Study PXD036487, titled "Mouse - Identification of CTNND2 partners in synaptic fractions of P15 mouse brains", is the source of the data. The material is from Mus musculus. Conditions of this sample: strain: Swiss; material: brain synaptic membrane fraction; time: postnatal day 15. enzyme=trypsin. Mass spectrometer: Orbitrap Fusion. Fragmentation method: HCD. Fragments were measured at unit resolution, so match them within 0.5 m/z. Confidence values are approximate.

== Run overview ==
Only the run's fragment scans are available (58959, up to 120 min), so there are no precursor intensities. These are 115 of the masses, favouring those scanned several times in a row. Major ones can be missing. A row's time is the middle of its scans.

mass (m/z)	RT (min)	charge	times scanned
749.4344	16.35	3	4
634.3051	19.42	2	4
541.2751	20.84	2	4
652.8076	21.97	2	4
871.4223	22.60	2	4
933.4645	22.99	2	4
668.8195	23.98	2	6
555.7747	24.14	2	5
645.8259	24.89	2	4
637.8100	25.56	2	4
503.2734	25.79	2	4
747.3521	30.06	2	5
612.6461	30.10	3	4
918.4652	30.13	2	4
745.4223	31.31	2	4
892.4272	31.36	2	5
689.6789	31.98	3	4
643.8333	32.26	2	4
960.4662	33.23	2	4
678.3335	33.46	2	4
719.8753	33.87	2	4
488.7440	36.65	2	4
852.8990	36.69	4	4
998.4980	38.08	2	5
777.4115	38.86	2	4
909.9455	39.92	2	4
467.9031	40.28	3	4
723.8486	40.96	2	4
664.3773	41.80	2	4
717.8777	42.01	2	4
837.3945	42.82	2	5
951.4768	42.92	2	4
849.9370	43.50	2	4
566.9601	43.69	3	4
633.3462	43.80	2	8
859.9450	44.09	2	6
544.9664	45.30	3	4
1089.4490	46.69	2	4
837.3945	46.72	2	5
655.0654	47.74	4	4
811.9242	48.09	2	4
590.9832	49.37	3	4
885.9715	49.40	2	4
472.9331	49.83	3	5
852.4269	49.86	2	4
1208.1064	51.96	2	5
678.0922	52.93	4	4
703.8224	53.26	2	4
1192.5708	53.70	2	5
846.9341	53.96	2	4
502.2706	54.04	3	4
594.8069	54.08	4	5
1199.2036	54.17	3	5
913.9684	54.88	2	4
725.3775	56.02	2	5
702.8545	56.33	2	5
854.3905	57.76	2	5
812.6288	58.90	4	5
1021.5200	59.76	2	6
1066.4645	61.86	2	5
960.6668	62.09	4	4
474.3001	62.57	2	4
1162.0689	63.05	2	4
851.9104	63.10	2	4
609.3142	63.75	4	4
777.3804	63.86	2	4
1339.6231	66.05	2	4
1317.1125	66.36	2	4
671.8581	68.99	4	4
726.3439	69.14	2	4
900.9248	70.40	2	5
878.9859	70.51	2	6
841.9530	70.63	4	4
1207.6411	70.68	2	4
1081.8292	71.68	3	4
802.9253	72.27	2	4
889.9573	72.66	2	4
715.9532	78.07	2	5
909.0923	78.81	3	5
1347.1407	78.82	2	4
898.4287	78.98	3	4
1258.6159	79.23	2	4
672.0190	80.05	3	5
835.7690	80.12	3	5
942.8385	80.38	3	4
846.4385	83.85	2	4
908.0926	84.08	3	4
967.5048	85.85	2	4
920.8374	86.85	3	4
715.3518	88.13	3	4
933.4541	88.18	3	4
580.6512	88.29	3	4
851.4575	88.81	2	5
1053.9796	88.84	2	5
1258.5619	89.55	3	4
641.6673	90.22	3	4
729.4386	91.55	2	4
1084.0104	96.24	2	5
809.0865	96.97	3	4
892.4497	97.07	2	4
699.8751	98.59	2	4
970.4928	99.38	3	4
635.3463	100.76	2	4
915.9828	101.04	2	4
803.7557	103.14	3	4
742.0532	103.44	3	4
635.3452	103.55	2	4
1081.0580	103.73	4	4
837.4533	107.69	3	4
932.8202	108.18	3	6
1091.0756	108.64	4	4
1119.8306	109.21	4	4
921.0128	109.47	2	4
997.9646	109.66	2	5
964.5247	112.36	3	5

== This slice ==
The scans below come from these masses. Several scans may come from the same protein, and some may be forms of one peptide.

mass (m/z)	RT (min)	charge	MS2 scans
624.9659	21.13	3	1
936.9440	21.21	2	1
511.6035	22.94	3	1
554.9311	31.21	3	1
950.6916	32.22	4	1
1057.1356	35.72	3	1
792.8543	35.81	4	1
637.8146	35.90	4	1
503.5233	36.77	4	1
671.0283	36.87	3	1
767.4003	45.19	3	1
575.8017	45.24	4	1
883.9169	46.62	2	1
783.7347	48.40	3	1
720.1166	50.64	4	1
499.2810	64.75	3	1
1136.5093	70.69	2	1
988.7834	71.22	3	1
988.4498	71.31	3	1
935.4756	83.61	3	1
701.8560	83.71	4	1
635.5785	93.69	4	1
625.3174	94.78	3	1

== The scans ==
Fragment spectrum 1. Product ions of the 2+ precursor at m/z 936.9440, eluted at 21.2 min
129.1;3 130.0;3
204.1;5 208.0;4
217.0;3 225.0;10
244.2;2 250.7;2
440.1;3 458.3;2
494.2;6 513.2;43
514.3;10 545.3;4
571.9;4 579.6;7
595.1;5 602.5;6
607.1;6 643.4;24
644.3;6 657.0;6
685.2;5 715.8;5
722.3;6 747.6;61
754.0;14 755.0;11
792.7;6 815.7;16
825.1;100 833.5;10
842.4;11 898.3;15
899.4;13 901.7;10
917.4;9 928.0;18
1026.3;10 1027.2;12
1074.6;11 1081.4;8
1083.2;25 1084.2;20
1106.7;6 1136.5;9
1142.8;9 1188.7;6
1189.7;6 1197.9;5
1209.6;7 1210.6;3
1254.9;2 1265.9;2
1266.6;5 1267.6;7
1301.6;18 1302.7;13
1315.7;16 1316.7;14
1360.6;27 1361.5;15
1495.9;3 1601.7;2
Assigned peaks:
m/z 208.0: b2-NH3
m/z 225.0: b2
m/z 494.2: b5
m/z 513.2: y5
m/z 514.3: y5 13C
m/z 607.1: b6
m/z 685.2: y7
m/z 747.6: y15^2
m/z 825.1: y17^2
m/z 917.4: a10
m/z 928.0: prec-H2O^2
m/z 1188.7: b12
m/z 1209.6: y12
m/z 1210.6: y12 13C
m/z 1266.6: y13
m/z 1360.6: b14
m/z 1361.5: b14 13C
m/z 1601.7: b17
Suggested sequence: SHPGDLGPPSKDGDPSGPR (99%)

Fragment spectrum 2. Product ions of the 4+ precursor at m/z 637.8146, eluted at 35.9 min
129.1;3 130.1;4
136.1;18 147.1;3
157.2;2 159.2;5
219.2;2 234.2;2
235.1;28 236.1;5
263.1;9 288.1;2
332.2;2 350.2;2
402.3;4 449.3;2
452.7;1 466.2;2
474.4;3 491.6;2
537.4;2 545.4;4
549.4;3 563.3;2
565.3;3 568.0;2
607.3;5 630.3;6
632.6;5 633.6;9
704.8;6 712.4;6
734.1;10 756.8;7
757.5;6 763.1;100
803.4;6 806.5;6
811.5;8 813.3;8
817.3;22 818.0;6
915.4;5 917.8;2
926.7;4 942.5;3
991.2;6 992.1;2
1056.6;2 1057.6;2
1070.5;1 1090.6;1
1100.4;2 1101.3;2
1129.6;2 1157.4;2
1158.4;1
Assigned peaks:
m/z 129.1: y1-H2O
m/z 130.1: y1-NH3
m/z 136.1: immonium Y
m/z 147.1: y1
m/z 234.2: y2
m/z 235.1: a2
m/z 263.1: b2
m/z 288.1: y3-NH3
m/z 350.2: b3
m/z 402.3: y9^2
m/z 565.3: y12^2
m/z 568.0: b5
m/z 607.3: y7
m/z 633.6: prec-H2O^4
m/z 734.1: y21^3
m/z 803.4: y9
m/z 817.3: y23^3
m/z 926.7: y18^2
m/z 991.2: y19^2
m/z 1056.6: y20^2
m/z 1129.6: y12
Suggested sequence: VYSSMEQLSQHEPKTPVSASGASK (99%)

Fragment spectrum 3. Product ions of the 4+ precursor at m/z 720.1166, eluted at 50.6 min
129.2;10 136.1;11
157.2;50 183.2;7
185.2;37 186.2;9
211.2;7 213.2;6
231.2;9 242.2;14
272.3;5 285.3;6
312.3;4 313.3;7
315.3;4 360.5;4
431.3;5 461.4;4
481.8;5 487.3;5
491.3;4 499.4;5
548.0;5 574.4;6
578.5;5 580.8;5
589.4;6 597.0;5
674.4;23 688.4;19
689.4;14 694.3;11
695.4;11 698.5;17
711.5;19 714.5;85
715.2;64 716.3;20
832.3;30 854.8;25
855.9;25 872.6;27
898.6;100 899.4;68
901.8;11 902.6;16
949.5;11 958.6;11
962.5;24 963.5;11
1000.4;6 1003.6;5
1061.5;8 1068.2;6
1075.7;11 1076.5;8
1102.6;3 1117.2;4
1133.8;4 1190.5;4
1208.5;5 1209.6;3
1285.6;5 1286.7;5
Assigned peaks:
m/z 129.2: y1-H2O
m/z 157.2: a2
m/z 185.2: b2
m/z 231.2: y4^2
m/z 242.2: b3
m/z 313.3: b4
m/z 431.3: y8^2
m/z 461.4: y4
m/z 481.8: y9^2
m/z 499.4: b6
m/z 574.4: y5
m/z 832.3: y23^3
m/z 872.6: b9
m/z 898.6: y26^3
m/z 901.8: b18^2
m/z 949.5: b19-H2O^2
m/z 958.6: b19^2
m/z 962.5: y9
m/z 963.5: y9 13C
m/z 1003.6: y19^2
m/z 1068.2: y20^2
m/z 1075.7: y10
m/z 1076.5: y10 13C
m/z 1133.8: y21^2
m/z 1285.6: y12
m/z 1286.7: y12 13C
Suggested sequence: ALGAADLMEHHSGSQSPLLTTGELGKEK (99%)

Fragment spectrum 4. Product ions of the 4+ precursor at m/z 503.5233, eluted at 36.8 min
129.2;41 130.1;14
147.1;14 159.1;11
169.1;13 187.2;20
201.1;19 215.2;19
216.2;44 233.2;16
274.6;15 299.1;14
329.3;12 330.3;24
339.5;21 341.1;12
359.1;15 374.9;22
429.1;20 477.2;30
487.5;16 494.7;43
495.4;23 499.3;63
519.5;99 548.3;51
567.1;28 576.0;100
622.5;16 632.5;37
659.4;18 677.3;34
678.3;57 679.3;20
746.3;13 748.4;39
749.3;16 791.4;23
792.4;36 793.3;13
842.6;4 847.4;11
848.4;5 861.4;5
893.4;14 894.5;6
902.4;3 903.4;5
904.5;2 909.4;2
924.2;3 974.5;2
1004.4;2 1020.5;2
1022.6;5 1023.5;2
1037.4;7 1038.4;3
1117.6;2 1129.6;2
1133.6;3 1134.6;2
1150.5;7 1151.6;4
Assigned peaks:
m/z 129.2: y1-H2O
m/z 147.1: y1
m/z 274.6: y5^2
m/z 374.9: y7^2
m/z 477.2: y4
m/z 499.3: prec-H2O^4
m/z 519.5: b9^2
m/z 548.3: y5
m/z 576.0: b10^2
m/z 622.5: b17^3 or y17-H2O^3
m/z 632.5: b11^2
m/z 677.3: y6
m/z 748.4: y7
m/z 749.3: y7 13C
m/z 861.4: y8
m/z 974.5: y9
m/z 1037.4: b9
m/z 1038.4: b9 13C
m/z 1133.6: b10-NH3
m/z 1134.6: b10-NH3 13C
m/z 1150.5: b10
m/z 1151.6: b10 13C
Suggested sequence: KELEVHTEALIAEASKDK (90%)

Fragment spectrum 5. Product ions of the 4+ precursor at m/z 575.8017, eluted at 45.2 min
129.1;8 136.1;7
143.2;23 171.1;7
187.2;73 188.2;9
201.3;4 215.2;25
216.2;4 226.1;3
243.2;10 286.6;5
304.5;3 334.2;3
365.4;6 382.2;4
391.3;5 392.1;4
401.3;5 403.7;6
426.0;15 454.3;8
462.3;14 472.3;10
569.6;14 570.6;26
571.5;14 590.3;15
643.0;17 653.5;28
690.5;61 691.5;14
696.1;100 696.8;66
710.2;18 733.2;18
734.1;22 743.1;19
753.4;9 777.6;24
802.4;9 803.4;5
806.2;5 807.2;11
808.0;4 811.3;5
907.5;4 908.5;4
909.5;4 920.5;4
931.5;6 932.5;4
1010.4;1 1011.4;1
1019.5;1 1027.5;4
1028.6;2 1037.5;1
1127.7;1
Assigned peaks:
m/z 187.2: a2
m/z 215.2: b2
m/z 391.3: y3
m/z 454.3: b4-NH3
m/z 462.3: y4
m/z 590.3: y5
m/z 653.5: y16^3
m/z 696.1: y17^3
m/z 734.1: y18^3
m/z 802.4: y7
m/z 803.4: y7 13C
m/z 931.5: y8
m/z 932.5: y8 13C
m/z 1127.7: b9
Suggested sequence: TLQQEREELNKELVQASER (99%)

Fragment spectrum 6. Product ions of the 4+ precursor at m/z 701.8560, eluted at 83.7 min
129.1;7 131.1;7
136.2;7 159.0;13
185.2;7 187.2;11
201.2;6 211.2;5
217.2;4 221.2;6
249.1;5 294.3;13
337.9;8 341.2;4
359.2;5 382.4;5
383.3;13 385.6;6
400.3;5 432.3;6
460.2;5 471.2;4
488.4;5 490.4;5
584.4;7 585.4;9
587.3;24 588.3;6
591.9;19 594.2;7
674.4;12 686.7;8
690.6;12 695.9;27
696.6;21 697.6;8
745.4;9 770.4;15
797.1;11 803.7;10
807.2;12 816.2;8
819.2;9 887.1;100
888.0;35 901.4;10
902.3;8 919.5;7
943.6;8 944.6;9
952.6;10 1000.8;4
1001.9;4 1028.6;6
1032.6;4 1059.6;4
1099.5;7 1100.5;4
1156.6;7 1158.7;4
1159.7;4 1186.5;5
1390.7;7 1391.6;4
Assigned peaks:
m/z 131.1: a2
m/z 159.0: b2
m/z 294.3: y5^2
m/z 337.9: y6^2
m/z 341.2: y3-H2O
m/z 359.2: y3
m/z 400.3: b5-H2O
m/z 471.2: b6-H2O
m/z 490.4: y4
m/z 584.4: b7-H2O
m/z 587.3: y5
m/z 588.3: y5 13C
m/z 591.9: y18^3
m/z 674.4: y6
m/z 695.9: y14^2
m/z 745.4: y7
m/z 770.4: b9-H2O
m/z 887.1: y18^2
m/z 901.4: b10-H2O
m/z 919.5: b10
m/z 943.6: y19^2
m/z 1032.6: b11
m/z 1099.5: y11
m/z 1100.5: y11 13C
m/z 1156.6: y12
m/z 1390.7: y14
m/z 1391.6: y14 13C
Suggested sequence: SASATALSVMIPAVDPHGGSPLASPMSPR (99%)

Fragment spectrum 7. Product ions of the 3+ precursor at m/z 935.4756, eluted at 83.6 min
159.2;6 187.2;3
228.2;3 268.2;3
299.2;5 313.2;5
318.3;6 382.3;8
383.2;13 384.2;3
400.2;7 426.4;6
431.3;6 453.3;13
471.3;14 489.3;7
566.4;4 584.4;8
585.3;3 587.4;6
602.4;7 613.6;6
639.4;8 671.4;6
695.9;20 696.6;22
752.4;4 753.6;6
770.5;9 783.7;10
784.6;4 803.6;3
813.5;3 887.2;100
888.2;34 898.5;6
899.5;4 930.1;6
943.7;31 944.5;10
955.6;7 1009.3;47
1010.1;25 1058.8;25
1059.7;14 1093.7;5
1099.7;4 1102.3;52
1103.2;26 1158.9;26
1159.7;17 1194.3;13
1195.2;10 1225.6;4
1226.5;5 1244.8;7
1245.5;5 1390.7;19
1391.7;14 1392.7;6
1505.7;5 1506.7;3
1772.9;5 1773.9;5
Same neutral mass as scan 6, in a different charge state and at about the same time. The peaks in common include scan 6's b2, y5, y11, y14, y14^2, y18^2 and y19^2.
Assigned peaks:
m/z 159.2: b2
m/z 228.2: b3-H2O
m/z 299.2: b4-H2O
m/z 400.2: b5-H2O
m/z 471.3: b6-H2O
m/z 489.3: b6
m/z 584.4: b7-H2O
m/z 585.3: b7-H2O 13C
m/z 587.4: y5
m/z 602.4: b7
m/z 671.4: b8-H2O
m/z 695.9: y14^2
m/z 753.6: y15^2
m/z 770.5: b9-H2O
m/z 887.2: y18^2
m/z 943.7: y19^2
m/z 955.6: y9
m/z 1009.3: y20^2
m/z 1058.8: y21^2
m/z 1099.7: y11
m/z 1102.3: y22^2
m/z 1158.9: y23^2
m/z 1194.3: y24^2
m/z 1244.8: y25^2
m/z 1390.7: y14
m/z 1391.7: y14 13C
m/z 1505.7: y15
m/z 1506.7: y15 13C
m/z 1772.9: y18
m/z 1773.9: y18 13C
Suggested sequence: SASATALSVMIPAVDPHGGSPLASPMSPR (99%)

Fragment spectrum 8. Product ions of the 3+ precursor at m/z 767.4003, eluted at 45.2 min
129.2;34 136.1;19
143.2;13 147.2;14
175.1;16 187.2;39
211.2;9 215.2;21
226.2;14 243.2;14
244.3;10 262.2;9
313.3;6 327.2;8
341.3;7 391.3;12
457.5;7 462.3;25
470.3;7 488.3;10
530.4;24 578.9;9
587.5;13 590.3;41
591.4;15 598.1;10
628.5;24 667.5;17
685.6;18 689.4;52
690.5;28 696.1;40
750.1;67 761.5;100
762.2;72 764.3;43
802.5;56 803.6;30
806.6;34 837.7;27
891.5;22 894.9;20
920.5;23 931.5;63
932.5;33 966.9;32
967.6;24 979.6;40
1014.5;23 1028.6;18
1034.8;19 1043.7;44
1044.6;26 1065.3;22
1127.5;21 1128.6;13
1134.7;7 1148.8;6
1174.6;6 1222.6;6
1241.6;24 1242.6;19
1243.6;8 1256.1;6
Same neutral mass as scan 5, at another charge and at about the same time. The peaks in common include that scan's b2, b9, y3, y4, y5, y7, y8 and y17^3.
Assigned peaks:
m/z 175.1: y1
m/z 187.2: a2
m/z 215.2: b2
m/z 391.3: y3
m/z 462.3: y4
m/z 530.4: y9^2
m/z 587.5: y10^2
m/z 590.3: y5
m/z 591.4: y5 13C
m/z 685.6: b11^2
m/z 689.4: y6
m/z 690.5: y6 13C
m/z 696.1: y17^3
m/z 750.1: b12^2
m/z 761.5: prec-H2O^3
m/z 802.5: y7
m/z 803.6: y7 13C
m/z 806.6: b13^2
m/z 920.5: b15^2
m/z 931.5: y8
m/z 932.5: y8 13C
m/z 979.6: y16^2
m/z 1014.5: b8
m/z 1034.8: y17-H2O^2
m/z 1043.7: y17^2
m/z 1127.5: b9
m/z 1128.6: b9 13C
m/z 1241.6: b10
m/z 1242.6: b10 13C
Suggested sequence: TLQQEREELNKELVQASER (99%)

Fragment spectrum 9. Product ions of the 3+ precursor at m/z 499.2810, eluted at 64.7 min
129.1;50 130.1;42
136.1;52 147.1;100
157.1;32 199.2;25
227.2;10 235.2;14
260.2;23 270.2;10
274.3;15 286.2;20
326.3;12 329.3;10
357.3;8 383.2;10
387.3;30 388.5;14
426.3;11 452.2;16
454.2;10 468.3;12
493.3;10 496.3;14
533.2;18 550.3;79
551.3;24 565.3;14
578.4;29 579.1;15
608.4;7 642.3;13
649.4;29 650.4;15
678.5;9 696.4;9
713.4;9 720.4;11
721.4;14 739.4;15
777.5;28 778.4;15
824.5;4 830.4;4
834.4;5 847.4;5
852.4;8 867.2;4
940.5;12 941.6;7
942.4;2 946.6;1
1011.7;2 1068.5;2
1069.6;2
Assigned peaks:
m/z 136.1: immonium Y
m/z 157.1: y1-H2O
m/z 199.2: a2
m/z 227.2: b2
m/z 274.3: y2
m/z 286.2: a3
m/z 387.3: y3
m/z 468.3: b5-NH3
m/z 493.3: prec-H2O^3
m/z 533.2: y4-NH3
m/z 550.3: y4
m/z 551.3: y4 13C
m/z 649.4: y5
m/z 650.4: y5 13C
m/z 720.4: y6
m/z 777.5: y7
m/z 778.4: y7 13C
m/z 830.4: b9-NH3
m/z 847.4: b9
m/z 940.5: y8
m/z 941.6: y8 13C
m/z 946.6: b10
m/z 1011.7: y9
m/z 1068.5: y10
m/z 1069.6: y10 13C
Suggested sequence: LISNGAYGAVYLVR (99%)

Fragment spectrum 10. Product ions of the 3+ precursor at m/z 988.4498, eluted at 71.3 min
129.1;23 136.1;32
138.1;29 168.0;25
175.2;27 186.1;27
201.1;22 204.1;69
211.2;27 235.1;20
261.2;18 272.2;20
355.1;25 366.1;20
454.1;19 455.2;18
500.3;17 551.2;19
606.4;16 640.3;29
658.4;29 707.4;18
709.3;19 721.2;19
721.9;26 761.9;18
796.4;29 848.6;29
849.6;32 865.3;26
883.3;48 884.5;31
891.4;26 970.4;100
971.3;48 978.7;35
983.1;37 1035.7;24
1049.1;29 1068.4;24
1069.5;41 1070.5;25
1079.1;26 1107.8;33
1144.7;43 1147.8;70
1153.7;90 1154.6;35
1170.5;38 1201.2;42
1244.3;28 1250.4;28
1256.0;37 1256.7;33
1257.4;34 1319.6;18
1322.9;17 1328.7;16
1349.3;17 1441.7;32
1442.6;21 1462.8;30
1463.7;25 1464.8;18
Assigned peaks:
m/z 136.1: immonium Y
m/z 175.2: y1
m/z 355.1: y6^2
m/z 640.3: b6-H2O
m/z 658.4: b6
m/z 709.3: y6
m/z 721.2: y14^2
m/z 761.9: b15^2
m/z 796.4: y7
m/z 865.3: y8-H2O
m/z 883.3: y8
m/z 884.5: y8 13C
m/z 970.4: y9
m/z 971.3: y9 13C
m/z 1069.5: y10
m/z 1070.5: y10 13C
m/z 1153.7: y23^2
m/z 1170.5: y11
m/z 1257.4: y12
m/z 1441.7: y14
m/z 1442.6: y14 13C
Suggested sequence: WSLASLPSSGYGTNTPSSTVSSSCSSQER (90%)

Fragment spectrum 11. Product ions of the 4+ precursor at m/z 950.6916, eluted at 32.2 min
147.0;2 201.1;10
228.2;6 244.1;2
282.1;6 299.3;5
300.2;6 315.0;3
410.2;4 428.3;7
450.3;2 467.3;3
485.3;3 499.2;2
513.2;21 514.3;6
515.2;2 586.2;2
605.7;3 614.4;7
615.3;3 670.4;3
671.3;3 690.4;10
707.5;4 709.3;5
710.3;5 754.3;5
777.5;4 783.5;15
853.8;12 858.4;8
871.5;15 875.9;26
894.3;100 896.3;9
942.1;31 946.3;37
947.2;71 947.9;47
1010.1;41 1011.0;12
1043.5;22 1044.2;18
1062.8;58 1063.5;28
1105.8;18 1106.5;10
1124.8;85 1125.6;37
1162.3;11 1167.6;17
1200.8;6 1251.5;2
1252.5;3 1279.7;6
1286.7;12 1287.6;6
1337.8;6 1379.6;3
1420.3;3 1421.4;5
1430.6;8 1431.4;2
Assigned peaks:
m/z 201.1: b2
m/z 282.1: b3-H2O
m/z 300.2: b3
m/z 410.2: b4-H2O
m/z 428.3: b4
m/z 467.3: b5-H2O
m/z 485.3: b5
m/z 513.2: y5
m/z 514.3: y5 13C
m/z 614.4: b6
m/z 615.3: b6 13C
m/z 671.3: b7
m/z 690.4: y14^2
m/z 754.3: b8-H2O
m/z 777.5: y23^3
m/z 946.3: prec-H2O^4
m/z 947.2: y28^3
m/z 1010.1: y30^3
m/z 1043.5: y31^3
m/z 1062.8: y32^3
m/z 1105.8: y33^3
m/z 1124.8: b22^2 or y34^3
m/z 1167.6: y35^3
m/z 1286.7: b26-H2O^2
m/z 1379.6: y14
m/z 1420.3: y28^2
Suggested sequence: EAVQGEGTSTPGEPEATERSHPGDLGPPSKDGDPSGPR at M+1 (90%)

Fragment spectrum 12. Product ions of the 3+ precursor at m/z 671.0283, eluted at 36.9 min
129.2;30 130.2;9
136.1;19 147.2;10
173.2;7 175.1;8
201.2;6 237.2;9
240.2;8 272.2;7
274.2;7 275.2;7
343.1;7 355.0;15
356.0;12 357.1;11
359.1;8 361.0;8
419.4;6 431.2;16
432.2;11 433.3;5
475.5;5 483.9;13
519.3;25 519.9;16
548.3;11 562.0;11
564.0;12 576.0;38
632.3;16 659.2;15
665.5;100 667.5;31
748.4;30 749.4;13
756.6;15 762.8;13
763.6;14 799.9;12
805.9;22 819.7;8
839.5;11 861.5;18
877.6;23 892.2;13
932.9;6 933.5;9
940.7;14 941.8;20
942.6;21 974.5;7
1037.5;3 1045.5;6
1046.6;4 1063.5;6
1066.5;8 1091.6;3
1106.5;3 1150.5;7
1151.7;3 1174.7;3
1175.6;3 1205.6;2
The same neutral mass as scan 4, in a different charge state and at about the same time. Shared peaks include that scan's b10, b10^2, b11^2, y1, y5, y7, y8 and y9.
Assigned peaks:
m/z 129.2: y1-H2O
m/z 147.2: y1
m/z 240.2: b2-H2O
m/z 419.4: b7^2
m/z 431.2: y8^2
m/z 483.9: b8^2
m/z 519.3: b9^2
m/z 548.3: y5
m/z 576.0: b10^2
m/z 632.3: b11^2
m/z 667.5: b12^2
m/z 748.4: y7
m/z 749.4: y7 13C
m/z 756.6: y14^2
m/z 861.5: y8
m/z 877.6: y16^2
m/z 941.8: y17^2
m/z 974.5: y9
m/z 1037.5: b9
m/z 1045.5: y10
m/z 1046.6: y10 13C
m/z 1150.5: b10
m/z 1151.7: b10 13C
m/z 1174.7: y11
m/z 1175.6: y11 13C
Suggested sequence: KELEVHTEALIAEASKDK (99%)

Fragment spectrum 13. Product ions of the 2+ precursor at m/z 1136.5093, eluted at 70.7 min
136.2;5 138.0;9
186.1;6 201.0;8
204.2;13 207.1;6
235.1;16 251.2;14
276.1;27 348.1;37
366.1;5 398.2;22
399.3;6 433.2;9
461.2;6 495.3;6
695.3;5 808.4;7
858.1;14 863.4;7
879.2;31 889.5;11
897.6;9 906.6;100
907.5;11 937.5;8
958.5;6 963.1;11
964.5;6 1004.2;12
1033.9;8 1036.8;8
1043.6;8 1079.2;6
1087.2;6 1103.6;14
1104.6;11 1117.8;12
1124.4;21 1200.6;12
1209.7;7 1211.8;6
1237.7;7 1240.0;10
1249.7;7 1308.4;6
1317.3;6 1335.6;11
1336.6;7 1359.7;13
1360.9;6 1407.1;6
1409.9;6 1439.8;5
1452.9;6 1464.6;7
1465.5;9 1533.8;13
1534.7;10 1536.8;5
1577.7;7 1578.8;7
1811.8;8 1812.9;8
Assigned peaks:
m/z 136.2: immonium Y
m/z 201.0: b2
m/z 276.1: y2
m/z 348.1: b3
m/z 433.2: a4
m/z 461.2: b4
m/z 695.3: b6
m/z 808.4: b7
m/z 858.1: y14^2
m/z 889.5: y7
m/z 897.6: y15-H2O^2
m/z 906.6: y15^2
m/z 937.5: b8
m/z 963.1: y16^2
m/z 1004.2: y8
m/z 1317.3: y11-H2O
m/z 1335.6: y11
m/z 1336.6: y11 13C
m/z 1464.6: y12
m/z 1577.7: y13
m/z 1578.8: y13 13C
m/z 1811.8: y15
m/z 1812.9: y15 13C
Suggested sequence: AEFIPHLESEDDTSYFDTR (99%)

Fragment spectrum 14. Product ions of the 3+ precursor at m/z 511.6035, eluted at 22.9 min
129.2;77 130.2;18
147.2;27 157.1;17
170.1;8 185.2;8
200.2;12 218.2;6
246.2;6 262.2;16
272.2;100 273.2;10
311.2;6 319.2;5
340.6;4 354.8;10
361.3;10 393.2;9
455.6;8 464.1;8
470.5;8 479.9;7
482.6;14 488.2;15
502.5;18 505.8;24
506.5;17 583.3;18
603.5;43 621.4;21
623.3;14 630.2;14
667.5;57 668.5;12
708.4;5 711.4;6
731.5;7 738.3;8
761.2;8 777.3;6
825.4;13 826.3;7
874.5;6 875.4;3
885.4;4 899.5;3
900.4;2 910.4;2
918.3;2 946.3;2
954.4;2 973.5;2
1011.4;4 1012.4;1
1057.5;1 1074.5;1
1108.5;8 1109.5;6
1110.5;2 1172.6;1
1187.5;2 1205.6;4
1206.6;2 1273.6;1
Assigned peaks:
m/z 129.2: y1-H2O
m/z 147.2: y1
m/z 200.2: b2
m/z 262.2: b5^2
m/z 311.2: b3-NH3
m/z 354.8: b7^2
m/z 361.3: y3
m/z 488.2: y13^3
m/z 505.8: prec-H2O^3
m/z 506.5: y9^2
m/z 603.5: y11^2
m/z 623.3: y5
m/z 667.5: y12^2
m/z 708.4: b7
m/z 731.5: y13^2
m/z 738.3: y6
m/z 825.4: y7
m/z 826.3: y7 13C
m/z 954.4: y8
m/z 1011.4: y9
m/z 1012.4: y9 13C
m/z 1057.5: b10
m/z 1108.5: y10
m/z 1109.5: y10 13C
m/z 1172.6: b11
m/z 1205.6: y11
m/z 1206.6: y11 13C
m/z 1273.6: b12
Suggested sequence: AKKPPGESDFDTIK (99%)

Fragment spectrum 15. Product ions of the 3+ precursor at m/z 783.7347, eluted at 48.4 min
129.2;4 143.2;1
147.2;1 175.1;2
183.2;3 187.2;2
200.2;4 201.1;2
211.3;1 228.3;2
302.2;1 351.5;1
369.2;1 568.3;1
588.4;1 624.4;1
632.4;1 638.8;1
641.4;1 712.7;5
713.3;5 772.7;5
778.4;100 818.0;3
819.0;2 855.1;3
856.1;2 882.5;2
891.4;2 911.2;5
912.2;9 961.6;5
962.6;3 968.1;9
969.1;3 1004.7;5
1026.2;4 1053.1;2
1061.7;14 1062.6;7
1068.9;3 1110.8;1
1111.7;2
Assigned peaks:
m/z 200.2: a2
m/z 228.3: b2
m/z 778.4: b7
m/z 855.1: y14^2
m/z 912.2: y15^2
m/z 961.6: y16^2
m/z 1026.2: y17^2
m/z 1061.7: y18^2
Suggested sequence: QVAEVNHLEQQLEEANSVRR (99%)

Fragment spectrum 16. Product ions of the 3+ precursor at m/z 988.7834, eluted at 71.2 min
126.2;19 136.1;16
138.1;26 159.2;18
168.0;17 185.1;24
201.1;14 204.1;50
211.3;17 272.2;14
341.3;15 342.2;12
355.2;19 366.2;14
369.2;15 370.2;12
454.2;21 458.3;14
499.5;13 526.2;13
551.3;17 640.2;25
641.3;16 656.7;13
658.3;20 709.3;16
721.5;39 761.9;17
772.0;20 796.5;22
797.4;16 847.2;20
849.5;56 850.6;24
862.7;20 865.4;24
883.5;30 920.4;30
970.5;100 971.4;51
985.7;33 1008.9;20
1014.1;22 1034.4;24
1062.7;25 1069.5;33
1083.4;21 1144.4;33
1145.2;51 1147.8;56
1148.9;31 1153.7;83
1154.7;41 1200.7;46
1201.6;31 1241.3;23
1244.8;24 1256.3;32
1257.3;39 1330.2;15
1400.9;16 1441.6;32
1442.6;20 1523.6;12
Assigned peaks:
m/z 136.1: immonium Y
m/z 159.2: immonium W
m/z 355.2: y6^2
m/z 369.2: b3-H2O
m/z 458.3: b4
m/z 658.3: b6
m/z 709.3: y6
m/z 721.5: y14^2
m/z 761.9: b15^2
m/z 772.0: y15^2
m/z 796.5: y7
m/z 865.4: y8-H2O
m/z 883.5: y8
m/z 970.5: y9
m/z 971.4: y9 13C
m/z 1069.5: y10
m/z 1153.7: y23^2
m/z 1244.8: y25-H2O^2
m/z 1441.6: y14
m/z 1442.6: y14 13C
Suggested sequence: WSLASLPSSGYGTNTPSSTVSSSCSSQER at M+1 (90%)

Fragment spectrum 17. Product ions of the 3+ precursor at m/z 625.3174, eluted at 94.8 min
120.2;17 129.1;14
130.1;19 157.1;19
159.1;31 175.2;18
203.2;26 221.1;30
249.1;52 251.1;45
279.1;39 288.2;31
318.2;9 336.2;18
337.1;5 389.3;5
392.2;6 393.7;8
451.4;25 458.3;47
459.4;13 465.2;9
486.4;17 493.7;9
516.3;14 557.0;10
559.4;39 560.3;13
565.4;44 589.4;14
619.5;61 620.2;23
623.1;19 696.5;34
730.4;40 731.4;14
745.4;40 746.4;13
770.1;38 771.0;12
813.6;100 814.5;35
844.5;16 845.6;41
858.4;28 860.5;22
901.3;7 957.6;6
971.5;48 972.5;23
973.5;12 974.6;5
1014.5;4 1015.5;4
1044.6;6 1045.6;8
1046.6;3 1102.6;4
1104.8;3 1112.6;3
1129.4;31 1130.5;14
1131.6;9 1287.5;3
Assigned peaks:
m/z 120.2: immonium F
m/z 157.1: y1-H2O
m/z 159.1: immonium W
m/z 175.2: y1
m/z 221.1: a2
m/z 249.1: b2
m/z 288.2: y2
m/z 318.2: b3-H2O
m/z 336.2: b3
m/z 393.7: b6^2
m/z 451.4: b7^2
m/z 458.3: y4
m/z 459.4: y4 13C
m/z 465.2: b4-H2O
m/z 559.4: y5
m/z 560.3: y5 13C
m/z 565.4: b9^2
m/z 619.5: prec-H2O^3
m/z 623.1: y10^2
m/z 696.5: y11^2
m/z 745.4: y6
m/z 746.4: y6 13C
m/z 770.1: y12^2
m/z 813.6: y13^2
m/z 860.5: y7
m/z 901.3: b7
m/z 1014.5: b8
m/z 1129.4: b9
m/z 1130.5: b9 13C
Suggested sequence: [Gln->pyro-Glu]-QHSFFRDLDWTGLLR (99%)

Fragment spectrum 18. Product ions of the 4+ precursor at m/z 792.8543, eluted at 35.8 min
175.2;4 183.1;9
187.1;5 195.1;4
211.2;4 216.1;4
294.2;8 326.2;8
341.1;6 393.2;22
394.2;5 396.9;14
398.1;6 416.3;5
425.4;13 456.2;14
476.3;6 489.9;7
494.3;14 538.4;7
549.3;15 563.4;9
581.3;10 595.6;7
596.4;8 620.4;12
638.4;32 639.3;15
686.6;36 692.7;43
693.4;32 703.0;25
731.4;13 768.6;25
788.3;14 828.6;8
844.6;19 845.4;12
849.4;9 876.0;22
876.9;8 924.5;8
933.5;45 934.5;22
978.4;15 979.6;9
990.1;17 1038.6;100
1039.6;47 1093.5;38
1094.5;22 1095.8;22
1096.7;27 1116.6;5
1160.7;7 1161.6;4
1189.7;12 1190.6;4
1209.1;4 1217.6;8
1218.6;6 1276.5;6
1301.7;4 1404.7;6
Assigned peaks:
m/z 195.1: b2
m/z 216.1: y2-H2O
m/z 294.2: b3
m/z 393.2: b4
m/z 394.2: b4 13C
m/z 396.9: b9^2
m/z 425.4: b10^2
m/z 476.3: b5-H2O
m/z 489.9: b11^2
m/z 494.3: b5
m/z 549.3: y5
m/z 563.4: b6-H2O
m/z 581.3: b6
m/z 620.4: b7-H2O
m/z 638.4: b7
m/z 639.3: b7 13C
m/z 692.7: y20^3
m/z 703.0: y14^2
m/z 731.4: y21^3
m/z 844.6: y25^3
m/z 849.4: b10
m/z 876.0: y17^2
m/z 924.5: y18-H2O^2
m/z 933.5: y18^2
m/z 978.4: b11
m/z 979.6: b11 13C
m/z 990.1: y19^2
m/z 1038.6: y20^2
m/z 1093.5: b12
m/z 1094.5: b12 13C
m/z 1095.8: y21^2
m/z 1160.7: y22^2
m/z 1217.6: y24^2
m/z 1276.5: y12
m/z 1301.7: b27-H2O^2
m/z 1404.7: y14
Suggested sequence: HGVVTSGPGGEDPIDSQMGASTNSSNHPMSSK (99%)

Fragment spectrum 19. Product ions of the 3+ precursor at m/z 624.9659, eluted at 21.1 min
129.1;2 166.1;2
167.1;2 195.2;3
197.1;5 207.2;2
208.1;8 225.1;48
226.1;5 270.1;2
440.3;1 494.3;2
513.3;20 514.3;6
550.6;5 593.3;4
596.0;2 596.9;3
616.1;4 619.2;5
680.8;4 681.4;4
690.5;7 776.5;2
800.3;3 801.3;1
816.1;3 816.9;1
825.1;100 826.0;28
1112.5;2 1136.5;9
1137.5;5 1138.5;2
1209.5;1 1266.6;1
Same neutral mass as scan 1, in a different charge state and at about the same time. The peaks in common include that scan's b2, b5, y5, y12, y13 and y17^2.
Assigned peaks:
m/z 197.1: a2
m/z 208.1: b2-NH3
m/z 225.1: b2
m/z 494.3: b5
m/z 513.3: y5
m/z 514.3: y5 13C
m/z 550.6: y17^3
m/z 619.2: prec-H2O^3
m/z 680.8: b14^2
m/z 690.5: y14^2
m/z 776.5: y16^2
m/z 800.3: y8
m/z 801.3: y8 13C
m/z 816.1: y17-H2O^2
m/z 825.1: y17^2
m/z 1112.5: y11
m/z 1209.5: y12
m/z 1266.6: y13
Suggested sequence: SHPGDLGPPSKDGDPSGPR (99%)

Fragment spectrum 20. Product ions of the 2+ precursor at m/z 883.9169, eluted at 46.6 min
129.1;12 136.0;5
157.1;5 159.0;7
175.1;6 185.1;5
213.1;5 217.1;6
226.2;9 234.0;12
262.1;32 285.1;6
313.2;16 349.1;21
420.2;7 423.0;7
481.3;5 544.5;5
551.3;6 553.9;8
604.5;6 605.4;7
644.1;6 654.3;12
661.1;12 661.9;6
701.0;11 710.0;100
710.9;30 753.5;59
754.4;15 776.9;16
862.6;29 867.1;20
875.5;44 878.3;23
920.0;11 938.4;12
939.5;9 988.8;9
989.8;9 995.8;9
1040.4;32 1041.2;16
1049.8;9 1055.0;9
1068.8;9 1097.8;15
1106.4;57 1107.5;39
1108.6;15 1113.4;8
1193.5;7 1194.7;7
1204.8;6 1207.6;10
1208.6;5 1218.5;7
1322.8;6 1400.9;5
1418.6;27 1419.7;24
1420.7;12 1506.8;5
Assigned peaks:
m/z 157.1: y1-H2O
m/z 175.1: y1
m/z 234.0: a2
m/z 262.1: y2 or b2
m/z 349.1: y3 or b3
m/z 420.2: y4
m/z 553.9: y10^2
m/z 604.5: y11^2
m/z 644.1: b6-NH3
m/z 654.3: y6
m/z 701.0: y13-H2O^2 or b13-H2O^2
m/z 710.0: y13^2 or b13^2
m/z 753.5: y14^2 or b14^2
m/z 938.4: y8
m/z 939.5: y8 13C
m/z 1106.4: y10
m/z 1107.5: y10 13C
m/z 1113.4: b10
m/z 1207.6: y11
m/z 1208.6: y11 13C
m/z 1418.6: y13 or b13
Suggested sequence: NFSPNTPAHFSFASSR (99%)

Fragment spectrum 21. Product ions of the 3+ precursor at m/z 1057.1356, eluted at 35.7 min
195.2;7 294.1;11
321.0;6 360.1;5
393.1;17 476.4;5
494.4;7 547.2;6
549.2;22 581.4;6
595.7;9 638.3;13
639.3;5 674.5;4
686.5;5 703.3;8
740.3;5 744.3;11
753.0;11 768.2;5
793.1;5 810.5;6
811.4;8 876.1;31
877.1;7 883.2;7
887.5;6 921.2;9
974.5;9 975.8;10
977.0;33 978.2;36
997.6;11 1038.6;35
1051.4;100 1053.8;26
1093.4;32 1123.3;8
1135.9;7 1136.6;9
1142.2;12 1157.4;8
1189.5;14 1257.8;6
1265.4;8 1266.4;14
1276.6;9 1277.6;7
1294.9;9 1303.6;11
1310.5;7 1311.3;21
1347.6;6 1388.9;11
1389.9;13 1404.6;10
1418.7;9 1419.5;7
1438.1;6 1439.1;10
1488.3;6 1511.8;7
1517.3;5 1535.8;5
Assigned peaks:
m/z 195.2: b2
m/z 294.1: b3
m/z 321.0: y3
m/z 393.1: b4
m/z 476.4: b5-H2O
m/z 494.4: b5
m/z 547.2: b12^2
m/z 549.2: y5
m/z 581.4: b6
m/z 595.7: b13^2 or y11^2
m/z 638.3: b7
m/z 639.3: b7 13C
m/z 674.5: y13^2
m/z 744.3: b16-H2O^2
m/z 793.1: y23^3
m/z 876.1: y17^2
m/z 887.5: y8
m/z 974.5: y9
m/z 1038.6: y20^2
m/z 1093.4: b12
m/z 1189.5: y11
m/z 1266.4: y25^2
m/z 1276.6: y12
m/z 1277.6: y12 13C
m/z 1294.9: y26^2
m/z 1303.6: b14
m/z 1310.5: b27^2
m/z 1347.6: y13
m/z 1388.9: y28^2
m/z 1404.6: y14
m/z 1418.7: b15
m/z 1419.5: b15 13C
m/z 1438.1: y29^2
m/z 1511.8: b31^2
Suggested sequence: HGVVTSGPGGEDPIDSQMGASTNSSNHPMSSK at M+1 (85%); or HGVVTSGPGGEDPIDSQ[Deamidated]MGASTNSSNHPMSSK (5%)
The extra dalton could be deamidation or an isotope peak.

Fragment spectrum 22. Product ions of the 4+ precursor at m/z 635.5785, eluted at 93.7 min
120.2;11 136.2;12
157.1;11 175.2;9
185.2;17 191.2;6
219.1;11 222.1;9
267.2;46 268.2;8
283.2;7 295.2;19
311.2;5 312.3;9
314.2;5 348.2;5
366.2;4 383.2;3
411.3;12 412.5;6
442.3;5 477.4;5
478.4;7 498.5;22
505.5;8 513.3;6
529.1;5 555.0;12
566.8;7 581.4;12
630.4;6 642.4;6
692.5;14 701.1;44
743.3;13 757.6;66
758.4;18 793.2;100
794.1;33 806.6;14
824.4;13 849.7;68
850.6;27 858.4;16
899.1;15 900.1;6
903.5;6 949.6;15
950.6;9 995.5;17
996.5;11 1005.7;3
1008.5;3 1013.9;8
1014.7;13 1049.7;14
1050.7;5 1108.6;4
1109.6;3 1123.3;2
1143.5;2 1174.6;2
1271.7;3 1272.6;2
Assigned peaks:
m/z 120.2: immonium F
m/z 136.2: immonium Y
m/z 157.1: y1-H2O
m/z 175.2: y1
m/z 267.2: a2
m/z 295.2: b2 or y2-NH3
m/z 312.3: y2
m/z 411.3: y3
m/z 442.3: b3
m/z 498.5: y8^2
m/z 513.3: b4
m/z 555.0: y9^2
m/z 581.4: y5
m/z 642.4: b5
m/z 701.1: y11^2
m/z 743.3: b6
m/z 757.6: y12^2
m/z 793.2: y13^2
m/z 824.4: b7-H2O
m/z 849.7: y14^2
m/z 858.4: y7
m/z 899.1: y15^2
m/z 949.6: y16^2
m/z 995.5: y8
m/z 996.5: y8 13C
m/z 1049.7: y18^2
m/z 1108.6: y9
m/z 1109.6: y9 13C
m/z 1271.7: y10
m/z 1272.6: y10 13C
Suggested sequence: MYFAETVLALEYLHNYGIVHR (99%)

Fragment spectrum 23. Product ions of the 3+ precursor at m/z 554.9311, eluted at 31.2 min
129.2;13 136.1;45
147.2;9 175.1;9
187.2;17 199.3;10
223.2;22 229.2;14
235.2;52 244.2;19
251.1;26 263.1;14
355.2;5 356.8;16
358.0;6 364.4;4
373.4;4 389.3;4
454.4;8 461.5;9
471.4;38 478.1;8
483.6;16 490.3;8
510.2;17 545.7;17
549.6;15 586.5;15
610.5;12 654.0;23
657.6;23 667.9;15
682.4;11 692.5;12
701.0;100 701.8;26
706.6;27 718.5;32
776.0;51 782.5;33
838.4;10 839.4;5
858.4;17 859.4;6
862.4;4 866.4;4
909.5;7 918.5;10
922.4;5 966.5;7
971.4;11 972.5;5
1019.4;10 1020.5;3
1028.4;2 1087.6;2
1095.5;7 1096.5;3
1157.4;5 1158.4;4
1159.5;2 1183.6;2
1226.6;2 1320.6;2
Compared with scan 2, the neutral mass is about 885.46 Da lighter. Recurring here: that scan's b2 and y1. Moved by the same mass, divided by the ion's charge: scan 2's y12 to 244.2 (y2 here), y18^2 to 483.6 (y8^2 here).
Assigned peaks:
m/z 129.2: y1-H2O
m/z 136.1: immonium Y
m/z 147.2: y1
m/z 187.2: y3^2
m/z 235.2: a2
m/z 244.2: y2
m/z 263.1: b2
m/z 355.2: y3-H2O
m/z 373.4: y3
m/z 483.6: y8^2
m/z 510.2: y4
m/z 657.6: y11^2
m/z 701.0: y12^2
m/z 782.5: y13^2
m/z 838.4: y7
m/z 839.4: y7 13C
m/z 966.5: y8
m/z 1095.5: y9
m/z 1096.5: y9 13C
m/z 1226.6: y10
Suggested sequence: VYSSMEQLSQHEPK (99%)

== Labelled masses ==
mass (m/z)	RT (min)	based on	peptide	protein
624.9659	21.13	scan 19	SHPGDLGPPSKDGDPSGPR	Mast1
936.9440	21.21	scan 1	SHPGDLGPPSKDGDPSGPR	Mast1
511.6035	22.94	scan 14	AKKPPGESDFDTIK	Mast1
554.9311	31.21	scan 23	VYSSMEQLSQHEPK	Mast1
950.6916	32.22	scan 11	EAVQGEGTSTPGEPEATERSHPGDLGPPSKDGDPSGPR at M+1	Mast1
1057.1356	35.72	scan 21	HGVVTSGPGGEDPIDSQMGASTNSSNHPMSSK at M+1	Med1
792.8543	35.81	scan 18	HGVVTSGPGGEDPIDSQMGASTNSSNHPMSSK	Med1
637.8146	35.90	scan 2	VYSSMEQLSQHEPKTPVSASGASK	Mast1
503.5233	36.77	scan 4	KELEVHTEALIAEASKDK	Cdc42bpa
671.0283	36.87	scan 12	KELEVHTEALIAEASKDK	Cdc42bpa
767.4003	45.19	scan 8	TLQQEREELNKELVQASER	Cdc42bpa
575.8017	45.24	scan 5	TLQQEREELNKELVQASER	Cdc42bpa
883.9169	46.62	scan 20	NFSPNTPAHFSFASSR	Mast1
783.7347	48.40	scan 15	QVAEVNHLEQQLEEANSVRR	Cdc42bpa
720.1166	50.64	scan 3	ALGAADLMEHHSGSQSPLLTTGELGKEK	Med1
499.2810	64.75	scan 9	LISNGAYGAVYLVR	Mast1 (or a close relative)
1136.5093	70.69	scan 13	AEFIPHLESEDDTSYFDTR	Mast1
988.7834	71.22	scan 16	WSLASLPSSGYGTNTPSSTVSSSCSSQER at M+1	Mast1
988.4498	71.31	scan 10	WSLASLPSSGYGTNTPSSTVSSSCSSQER	Mast1
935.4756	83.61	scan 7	SASATALSVMIPAVDPHGGSPLASPMSPR	Mast1
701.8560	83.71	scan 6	SASATALSVMIPAVDPHGGSPLASPMSPR	Mast1
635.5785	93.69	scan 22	MYFAETVLALEYLHNYGIVHR	Mast1 (or a close relative)
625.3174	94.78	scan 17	[Gln->pyro-Glu]-QHSFFRDLDWTGLLR	Mast1

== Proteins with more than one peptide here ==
- Scans 1, 2, 6, 7, 9, 10, 11, 13, 14, 16, 17, 19, 20, 22 and 23: 12 peptides of Microtubule-associated serine/threonine-protein kinase 1 (Mast1, Q9R1L5). These scans cover residues 67-82, 89-117, 367-394, 478-498, 645-659, 662-680, 716-739, 842-879 and 914-942 of its 1570 residues. 2 of the peptides could also come from a close relative.
- Scans 3, 18 and 21: 2 peptides of Mediator of RNA polymerase II transcription subunit 1 (Med1, Q925J9). These scans cover residues 940-967 and 1314-1345 of its 1575 residues.
- Scans 4, 5, 8, 12 and 15: 3 peptides of Serine/threonine-protein kinase MRCK alpha (Cdc42bpa, Q3UU96). These scans cover residues 502-521, 539-557 and 629-646 of its 1719 residues.